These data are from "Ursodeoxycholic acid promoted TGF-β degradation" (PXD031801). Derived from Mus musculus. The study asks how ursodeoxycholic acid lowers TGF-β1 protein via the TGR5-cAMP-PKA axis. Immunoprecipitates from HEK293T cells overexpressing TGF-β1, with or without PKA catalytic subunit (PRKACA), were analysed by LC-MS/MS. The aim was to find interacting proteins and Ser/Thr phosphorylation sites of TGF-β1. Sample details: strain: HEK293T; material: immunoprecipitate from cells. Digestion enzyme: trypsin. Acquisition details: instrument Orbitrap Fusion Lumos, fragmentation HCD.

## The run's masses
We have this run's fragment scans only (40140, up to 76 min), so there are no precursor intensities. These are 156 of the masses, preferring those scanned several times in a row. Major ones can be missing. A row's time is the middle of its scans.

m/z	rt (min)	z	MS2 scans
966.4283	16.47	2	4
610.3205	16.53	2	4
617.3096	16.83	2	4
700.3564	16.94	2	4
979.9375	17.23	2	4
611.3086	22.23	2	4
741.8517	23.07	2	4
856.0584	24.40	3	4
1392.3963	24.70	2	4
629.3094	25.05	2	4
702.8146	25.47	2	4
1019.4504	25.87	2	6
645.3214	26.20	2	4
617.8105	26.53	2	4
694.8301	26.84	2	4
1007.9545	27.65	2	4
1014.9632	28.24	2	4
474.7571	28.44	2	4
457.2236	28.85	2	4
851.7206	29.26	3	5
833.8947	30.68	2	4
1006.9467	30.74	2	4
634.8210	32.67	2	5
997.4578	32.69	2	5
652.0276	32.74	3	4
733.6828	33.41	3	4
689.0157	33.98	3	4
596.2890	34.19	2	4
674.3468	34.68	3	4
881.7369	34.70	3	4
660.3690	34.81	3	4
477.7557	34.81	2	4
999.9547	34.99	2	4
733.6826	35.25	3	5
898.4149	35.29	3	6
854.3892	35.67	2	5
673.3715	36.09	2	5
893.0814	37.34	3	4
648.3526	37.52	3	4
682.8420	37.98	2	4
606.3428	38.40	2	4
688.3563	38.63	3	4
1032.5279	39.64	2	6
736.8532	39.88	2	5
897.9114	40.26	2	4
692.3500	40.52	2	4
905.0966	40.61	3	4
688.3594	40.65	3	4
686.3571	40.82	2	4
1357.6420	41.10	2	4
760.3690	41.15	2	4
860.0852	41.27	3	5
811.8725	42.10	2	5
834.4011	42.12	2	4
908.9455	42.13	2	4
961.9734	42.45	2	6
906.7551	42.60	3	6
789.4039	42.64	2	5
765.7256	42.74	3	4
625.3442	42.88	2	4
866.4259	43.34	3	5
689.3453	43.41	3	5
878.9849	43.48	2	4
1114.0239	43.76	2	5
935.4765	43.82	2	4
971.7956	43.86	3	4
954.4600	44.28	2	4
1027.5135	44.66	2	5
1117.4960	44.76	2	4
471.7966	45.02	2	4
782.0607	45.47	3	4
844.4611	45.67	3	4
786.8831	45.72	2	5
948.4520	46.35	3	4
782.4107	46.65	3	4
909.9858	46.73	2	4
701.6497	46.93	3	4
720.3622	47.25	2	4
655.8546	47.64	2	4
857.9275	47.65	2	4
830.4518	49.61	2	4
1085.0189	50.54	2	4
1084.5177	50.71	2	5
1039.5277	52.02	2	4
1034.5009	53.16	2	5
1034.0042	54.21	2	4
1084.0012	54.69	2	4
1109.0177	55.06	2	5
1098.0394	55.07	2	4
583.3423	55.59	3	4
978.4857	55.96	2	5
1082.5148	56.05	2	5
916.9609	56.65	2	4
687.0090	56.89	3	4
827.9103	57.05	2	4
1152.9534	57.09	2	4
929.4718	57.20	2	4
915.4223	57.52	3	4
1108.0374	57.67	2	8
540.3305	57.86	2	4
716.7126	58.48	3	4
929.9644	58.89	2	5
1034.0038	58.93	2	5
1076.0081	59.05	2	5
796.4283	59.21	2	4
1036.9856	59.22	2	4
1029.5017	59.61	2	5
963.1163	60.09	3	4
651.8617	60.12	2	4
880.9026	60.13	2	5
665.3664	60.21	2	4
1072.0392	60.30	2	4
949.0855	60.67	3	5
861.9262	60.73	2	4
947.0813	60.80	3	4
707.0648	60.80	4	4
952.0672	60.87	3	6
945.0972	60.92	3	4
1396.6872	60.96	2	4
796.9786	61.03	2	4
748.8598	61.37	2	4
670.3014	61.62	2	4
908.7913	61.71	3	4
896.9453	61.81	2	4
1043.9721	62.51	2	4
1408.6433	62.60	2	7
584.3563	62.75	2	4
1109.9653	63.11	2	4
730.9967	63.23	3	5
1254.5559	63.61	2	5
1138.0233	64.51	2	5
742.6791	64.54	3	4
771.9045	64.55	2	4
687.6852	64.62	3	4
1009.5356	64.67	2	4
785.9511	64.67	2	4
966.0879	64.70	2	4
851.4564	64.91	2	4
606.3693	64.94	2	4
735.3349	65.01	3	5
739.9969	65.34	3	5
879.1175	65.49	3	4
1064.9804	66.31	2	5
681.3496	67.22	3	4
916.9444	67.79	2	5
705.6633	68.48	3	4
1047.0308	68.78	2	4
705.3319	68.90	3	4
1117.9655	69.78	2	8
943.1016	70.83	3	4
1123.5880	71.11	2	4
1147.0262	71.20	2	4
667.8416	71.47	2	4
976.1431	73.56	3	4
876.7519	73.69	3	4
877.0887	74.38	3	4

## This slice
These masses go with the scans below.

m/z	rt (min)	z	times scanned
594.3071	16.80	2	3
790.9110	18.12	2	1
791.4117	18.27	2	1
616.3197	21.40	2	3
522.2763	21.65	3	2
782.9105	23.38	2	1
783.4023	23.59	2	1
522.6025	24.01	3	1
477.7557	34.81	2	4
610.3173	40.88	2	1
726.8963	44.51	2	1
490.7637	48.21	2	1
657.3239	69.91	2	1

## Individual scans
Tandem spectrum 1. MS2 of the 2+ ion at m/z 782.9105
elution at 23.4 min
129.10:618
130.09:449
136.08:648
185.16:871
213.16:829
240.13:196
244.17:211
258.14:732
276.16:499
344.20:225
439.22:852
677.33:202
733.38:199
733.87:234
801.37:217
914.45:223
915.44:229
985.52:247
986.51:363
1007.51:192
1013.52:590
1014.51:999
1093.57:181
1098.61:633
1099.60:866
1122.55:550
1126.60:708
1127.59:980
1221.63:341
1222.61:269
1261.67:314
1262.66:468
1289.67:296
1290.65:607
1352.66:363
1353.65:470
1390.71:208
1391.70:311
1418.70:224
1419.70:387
Interpretation: VLMVDRNNAIYEK (prob. 99%)
Ion assignments: 276.16 y2 | 439.22 y3 | 1122.55 y9 | 1221.63 y10 | 1352.66 y11 | 733.38 y12^2 | 213.16 b2 | 344.20 b3 | 1013.52 b9 | 1126.60 b10 | 1289.67 b11 | 1418.70 b12 | 129.10 y1-H2O | 130.09 y1-NH3 | 258.14 y2-H2O | 185.16 a2 | 985.52 a9 | 1098.61 a10 | 1261.67 a11 | 1390.71 a12 | 136.08 imm. Y | 1353.65 y11 isotope

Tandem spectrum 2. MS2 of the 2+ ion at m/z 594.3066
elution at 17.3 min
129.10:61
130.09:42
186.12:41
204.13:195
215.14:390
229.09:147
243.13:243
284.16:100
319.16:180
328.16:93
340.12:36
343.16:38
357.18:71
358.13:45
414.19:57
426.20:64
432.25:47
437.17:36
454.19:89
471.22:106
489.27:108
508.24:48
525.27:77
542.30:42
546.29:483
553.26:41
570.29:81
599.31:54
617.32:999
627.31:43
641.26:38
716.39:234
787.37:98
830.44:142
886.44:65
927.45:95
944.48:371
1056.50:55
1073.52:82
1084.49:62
Interpretation: STLVGHD(-18.01)TFTK (prob. 15%); else STLVGHDTFT(-18.01)K (prob. 10%); else STLVGHDT(-18.01)FTK (prob. 10%)
The fragments leave the site open.
Ion assignments for the first candidate: 787.37 y7 | 886.44 y8 | 129.10 y1-H2O | 130.09 y1-NH3 | 284.16 b3-H2O

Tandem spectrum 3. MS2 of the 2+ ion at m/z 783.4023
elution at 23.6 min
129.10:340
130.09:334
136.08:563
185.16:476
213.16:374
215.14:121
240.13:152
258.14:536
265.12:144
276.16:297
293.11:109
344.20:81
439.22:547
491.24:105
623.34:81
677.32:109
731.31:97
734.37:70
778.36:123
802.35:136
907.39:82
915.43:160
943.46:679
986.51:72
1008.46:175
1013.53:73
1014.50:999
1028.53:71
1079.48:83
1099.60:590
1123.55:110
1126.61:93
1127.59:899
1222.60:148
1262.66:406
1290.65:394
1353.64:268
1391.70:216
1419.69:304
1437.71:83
Relative to scan 1, this peptide measures about 0.98 Da heavier. The peaks in common include scan 1's b2, b3, y2 and y3. Shifted by that mass: that scan's b9 to 1014.50, b10 to 1127.59, b11 to 1290.65, b12 to 1419.69, y10 to 1222.60.
Interpretation: VLMVDRNN(+0.98)AIYEK (prob. 85%); else VLMVDRN(+0.98)NAIYEK (prob. 10%)
The fragments leave the site open.
Ion assignments for the first candidate: 276.16 y2 | 439.22 y3 | 623.34 y5 | 1222.60 y10 | 1353.64 y11 | 213.16 b2 | 344.20 b3 | 943.46 b8 | 1014.50 b9 | 1127.59 b10 | 1290.65 b11 | 1419.69 b12 | 129.10 y1-H2O | 130.09 y1-NH3 | 258.14 y2-H2O | 185.16 a2 | 986.51 a9 | 1099.60 a10 | 1262.66 a11 | 1391.70 a12 | 265.12 int YE-CO | 293.11 int YE | 136.08 imm. Y

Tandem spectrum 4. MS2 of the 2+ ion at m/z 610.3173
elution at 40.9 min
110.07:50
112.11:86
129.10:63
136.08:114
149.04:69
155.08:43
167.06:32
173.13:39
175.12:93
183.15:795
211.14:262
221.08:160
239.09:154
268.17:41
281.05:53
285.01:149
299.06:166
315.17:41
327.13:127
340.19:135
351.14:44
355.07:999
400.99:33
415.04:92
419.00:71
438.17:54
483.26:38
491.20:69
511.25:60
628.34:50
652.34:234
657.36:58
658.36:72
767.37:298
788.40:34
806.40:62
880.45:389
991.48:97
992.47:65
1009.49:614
Interpretation: (+26.02)-ALELDSNLYR (prob. 75%)
Ion assignments: 175.12 y1 | 652.34 y5 | 767.37 y6 | 880.45 y7 | 1009.49 y8 | 211.14 b2 | 340.19 b3 | 991.48 y8-H2O | 992.47 y8-NH3 | 183.15 a2 | 315.17 int SNL | 136.08 imm. Y

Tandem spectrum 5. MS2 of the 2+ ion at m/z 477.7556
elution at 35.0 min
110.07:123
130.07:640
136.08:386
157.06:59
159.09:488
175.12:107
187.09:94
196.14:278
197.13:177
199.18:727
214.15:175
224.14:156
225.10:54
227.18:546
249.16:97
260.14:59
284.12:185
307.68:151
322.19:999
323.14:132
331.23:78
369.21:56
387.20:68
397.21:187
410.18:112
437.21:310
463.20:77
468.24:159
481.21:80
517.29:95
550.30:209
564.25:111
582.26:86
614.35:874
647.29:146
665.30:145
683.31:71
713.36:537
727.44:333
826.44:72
Interpretation: QLYIDFR (prob. 99%)
Ion assignments: 175.12 y1 | 322.19 y2 | 437.21 y3 | 550.30 y4 | 713.36 y5 | 826.44 y6 | 224.14 b2-H2O | 387.20 b3-H2O | 214.15 a2 | 136.08 imm. Y

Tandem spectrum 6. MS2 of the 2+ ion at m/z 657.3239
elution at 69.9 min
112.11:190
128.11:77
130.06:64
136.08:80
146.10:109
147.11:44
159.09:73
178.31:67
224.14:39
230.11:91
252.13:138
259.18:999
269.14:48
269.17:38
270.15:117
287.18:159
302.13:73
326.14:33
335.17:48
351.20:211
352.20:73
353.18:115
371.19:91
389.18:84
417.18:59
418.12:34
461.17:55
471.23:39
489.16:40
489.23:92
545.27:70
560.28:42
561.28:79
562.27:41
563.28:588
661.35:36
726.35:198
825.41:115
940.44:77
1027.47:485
Interpretation: (+26.02)-FLSDVYPDGFK (prob. 80%)
Ion assignments: 147.11 y1 | 351.20 y3 | 563.28 y5 | 726.35 y6 | 825.41 y7 | 940.44 y8 | 1027.47 y9 | 287.18 b2 | 489.23 b4 | 545.27 y5-H2O | 562.27 y10-NH3^2 | 269.17 b2-H2O | 471.23 b4-H2O | 146.10 a1 | 259.18 a2 | 302.13 int SDV | 417.18 int PDGF | 136.08 imm. Y

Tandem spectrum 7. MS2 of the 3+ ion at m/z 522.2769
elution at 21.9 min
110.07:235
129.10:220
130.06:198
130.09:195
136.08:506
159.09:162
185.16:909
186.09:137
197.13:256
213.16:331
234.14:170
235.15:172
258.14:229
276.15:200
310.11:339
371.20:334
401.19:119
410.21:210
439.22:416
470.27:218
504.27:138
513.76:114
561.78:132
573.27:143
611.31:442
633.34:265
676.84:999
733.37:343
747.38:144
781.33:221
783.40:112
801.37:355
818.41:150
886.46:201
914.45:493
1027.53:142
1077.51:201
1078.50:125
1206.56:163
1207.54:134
Same neutral mass as scan 1, at another charge, but 2 min earlier. Recurring here: that scan's b2, y2, y3 and y12^2.
Interpretation: VLMVDRNNAIYEK (prob. 99%)
Ion assignments: 276.15 y2 | 439.22 y3 | 504.27 y8^2 | 561.78 y9^2 | 611.31 y10^2 | 676.84 y11^2 | 733.37 y12^2 | 213.16 b2 | 129.10 y1-H2O | 130.09 y1-NH3 | 258.14 y2-H2O | 185.16 a2 | 186.09 int NA | 371.20 int VDR | 136.08 imm. Y

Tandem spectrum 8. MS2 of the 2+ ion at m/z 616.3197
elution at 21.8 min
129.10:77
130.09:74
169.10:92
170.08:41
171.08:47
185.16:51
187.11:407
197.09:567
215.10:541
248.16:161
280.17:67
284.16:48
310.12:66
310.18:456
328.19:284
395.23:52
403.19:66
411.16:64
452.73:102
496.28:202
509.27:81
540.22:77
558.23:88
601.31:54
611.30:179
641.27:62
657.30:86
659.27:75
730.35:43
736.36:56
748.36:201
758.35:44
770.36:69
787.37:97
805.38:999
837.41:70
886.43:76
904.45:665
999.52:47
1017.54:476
Interpretation: (+26.02)-STLVGHDTFTK (prob. 90%)
Ion assignments: 248.16 y2 | 395.23 y3 | 496.28 y4 | 611.30 y5 | 748.36 y6 | 805.38 y7 | 403.19 y7^2 | 904.45 y8 | 452.73 y8^2 | 1017.54 y9 | 509.27 y9^2 | 215.10 b2 | 328.19 b3 | 736.36 b7 | 837.41 b8 | 129.10 y1-H2O | 130.09 y1-NH3 | 730.35 y6-H2O | 787.37 y7-H2O | 886.43 y8-H2O | 999.52 y9-H2O | 197.09 b2-H2O | 310.18 b3-H2O | 187.11 a2 | 310.12 int GHD | 411.16 int GHDT

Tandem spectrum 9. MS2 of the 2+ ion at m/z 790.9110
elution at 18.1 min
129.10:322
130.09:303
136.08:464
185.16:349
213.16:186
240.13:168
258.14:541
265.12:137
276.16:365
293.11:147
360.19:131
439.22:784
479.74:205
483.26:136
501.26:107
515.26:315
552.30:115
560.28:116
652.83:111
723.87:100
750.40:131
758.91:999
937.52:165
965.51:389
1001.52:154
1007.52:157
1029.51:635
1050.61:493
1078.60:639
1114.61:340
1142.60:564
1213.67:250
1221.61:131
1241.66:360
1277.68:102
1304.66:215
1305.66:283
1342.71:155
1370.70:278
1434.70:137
Against scan 7, the neutral mass is about 16.00 Da heavier. Recurring here: that scan's b2, y2 and y3.
Interpretation: VLM(+15.99)VDRNNAIYEK (prob. 99%)
Ion assignments: 276.16 y2 | 439.22 y3 | 552.30 y4 | 1007.52 y8 | 1221.61 y10 | 213.16 b2 | 360.19 b3 | 479.74 b8^2 | 1029.51 b9 | 515.26 b9^2 | 1142.60 b10 | 1305.66 b11 | 1434.70 b12 | 129.10 y1-H2O | 130.09 y1-NH3 | 258.14 y2-H2O | 1304.66 y11-CH4SO | 965.51 b9-CH4SO | 1078.60 b10-CH4SO | 1241.66 b11-CH4SO | 1370.70 b12-CH4SO | 185.16 a2 | 1001.52 a9 | 1114.61 a10 | 758.91 parent-CH4SO^2 | 265.12 int YE-CO | 293.11 int YE | 136.08 imm. Y

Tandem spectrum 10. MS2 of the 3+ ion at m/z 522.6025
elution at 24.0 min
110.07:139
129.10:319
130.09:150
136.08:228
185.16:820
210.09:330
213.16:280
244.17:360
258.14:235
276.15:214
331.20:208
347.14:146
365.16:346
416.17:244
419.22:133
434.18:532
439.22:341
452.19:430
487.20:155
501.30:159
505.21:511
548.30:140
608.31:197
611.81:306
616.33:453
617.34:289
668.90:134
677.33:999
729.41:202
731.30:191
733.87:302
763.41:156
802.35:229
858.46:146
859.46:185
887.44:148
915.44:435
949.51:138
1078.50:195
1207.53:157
Interpretation: VLMVDRN(+0.98)NAIYEK (prob. 50%); else VLMVDRNN(+0.98)AIYEK (prob. 35%)
The fragments leave the site open.
Ion assignments for the first candidate: 276.15 y2 | 439.22 y3 | 611.81 y10^2 | 677.33 y11^2 | 733.87 y12^2 | 213.16 b2 | 129.10 y1-H2O | 130.09 y1-NH3 | 258.14 y2-H2O | 185.16 a2 | 136.08 imm. Y

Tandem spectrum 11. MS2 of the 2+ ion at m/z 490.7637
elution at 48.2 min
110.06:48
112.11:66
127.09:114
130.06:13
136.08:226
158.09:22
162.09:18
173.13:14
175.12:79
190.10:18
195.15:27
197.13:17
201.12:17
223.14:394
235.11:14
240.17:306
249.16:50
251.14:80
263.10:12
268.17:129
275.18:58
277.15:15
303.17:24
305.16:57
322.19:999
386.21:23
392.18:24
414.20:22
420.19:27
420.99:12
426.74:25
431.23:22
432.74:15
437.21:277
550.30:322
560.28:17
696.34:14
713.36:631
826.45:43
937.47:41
Relative to scan 5, the neutral mass is about 26.02 Da heavier. Recurring here: that scan's y1, y2, y3, y4, y5 and y6.
Interpretation: (+26.02)-QLYIDFR (prob. 85%)
Ion assignments: 175.12 y1 | 322.19 y2 | 437.21 y3 | 550.30 y4 | 713.36 y5 | 826.45 y6 | 268.17 b2 | 431.23 b3 | 158.09 y1-NH3 | 305.16 y2-NH3 | 420.19 y3-NH3 | 251.14 b2-NH3 | 414.20 b3-NH3 | 127.09 a1 | 240.17 a2 | 235.11 int DF-CO | 249.16 int LY-CO | 263.10 int DF | 277.15 int LY | 392.18 int YID | 136.08 imm. Y

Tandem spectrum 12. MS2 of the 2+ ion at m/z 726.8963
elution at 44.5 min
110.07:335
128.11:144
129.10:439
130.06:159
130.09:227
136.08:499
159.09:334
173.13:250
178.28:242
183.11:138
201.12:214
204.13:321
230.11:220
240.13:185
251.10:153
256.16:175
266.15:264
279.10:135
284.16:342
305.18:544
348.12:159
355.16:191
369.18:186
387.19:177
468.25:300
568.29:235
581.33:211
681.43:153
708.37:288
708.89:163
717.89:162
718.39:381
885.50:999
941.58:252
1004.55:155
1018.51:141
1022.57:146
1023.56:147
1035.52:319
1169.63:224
Interpretation: (+42.01)-QLFHPEQLITGK (prob. 70%); else (+42.01)-QIFHPEQLITGK (prob. 15%)
Leucine and isoleucine cannot be told apart here.
Ion assignments for the first candidate: 204.13 y2 | 305.18 y3 | 885.50 y8 | 1022.57 y9 | 1169.63 y10 | 284.16 b2 | 568.29 b4 | 1035.52 b8 | 129.10 y1-H2O | 130.09 y1-NH3 | 1004.55 y9-H2O | 266.15 b2-H2O | 1018.51 b8-NH3 | 256.16 a2 | 717.89 parent-H2O^2 | 718.39 parent-NH3^2 | 355.16 int PEQ | 468.25 int PEQL | 581.33 int PEQLI | 110.07 imm. H

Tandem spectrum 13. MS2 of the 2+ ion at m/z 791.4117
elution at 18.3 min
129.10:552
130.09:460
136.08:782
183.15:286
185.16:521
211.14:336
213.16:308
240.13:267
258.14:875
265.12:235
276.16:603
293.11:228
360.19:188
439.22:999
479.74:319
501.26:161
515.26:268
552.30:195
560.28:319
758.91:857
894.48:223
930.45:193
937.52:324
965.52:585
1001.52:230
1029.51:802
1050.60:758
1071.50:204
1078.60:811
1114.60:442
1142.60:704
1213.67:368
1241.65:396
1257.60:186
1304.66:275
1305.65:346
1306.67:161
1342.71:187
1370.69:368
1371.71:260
Interpretation: VLM(+15.99)VDRNNAIYEK via the M+1 peak (prob. 99%)
Ion assignments: 276.16 y2 | 439.22 y3 | 552.30 y4 | 213.16 b2 | 360.19 b3 | 479.74 b8^2 | 1029.51 b9 | 515.26 b9^2 | 1142.60 b10 | 1305.65 b11 | 129.10 y1-H2O | 130.09 y1-NH3 | 258.14 y2-H2O | 1304.66 y11-CH4SO | 894.48 b8-CH4SO | 965.52 b9-CH4SO | 1078.60 b10-CH4SO | 1241.65 b11-CH4SO | 185.16 a2 | 1001.52 a9 | 1114.60 a10 | 758.91 parent-CH4SO^2 | 265.12 int YE-CO | 293.11 int YE | 136.08 imm. Y

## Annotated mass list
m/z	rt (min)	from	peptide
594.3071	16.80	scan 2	STLVGHD(-18.01)TFTK (only a guess)
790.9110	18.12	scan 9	VLM(+15.99)VDRNNAIYEK
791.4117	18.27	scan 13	VLM(+15.99)VDRNNAIYEK via the M+1 peak
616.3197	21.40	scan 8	(+26.02)-STLVGHDTFTK
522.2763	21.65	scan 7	VLMVDRNNAIYEK
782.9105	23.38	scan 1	VLMVDRNNAIYEK
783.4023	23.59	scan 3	VLMVDRNN(+0.98)AIYEK (site uncertain)
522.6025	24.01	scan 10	VLMVDRN(+0.98)NAIYEK (site uncertain)
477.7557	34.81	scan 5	QLYIDFR
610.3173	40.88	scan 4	(+26.02)-ALELDSNLYR (uncertain)
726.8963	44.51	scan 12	(+42.01)-QLFHPEQLITGK (uncertain)
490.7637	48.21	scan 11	(+26.02)-QLYIDFR
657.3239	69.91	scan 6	(+26.02)-FLSDVYPDGFK (uncertain)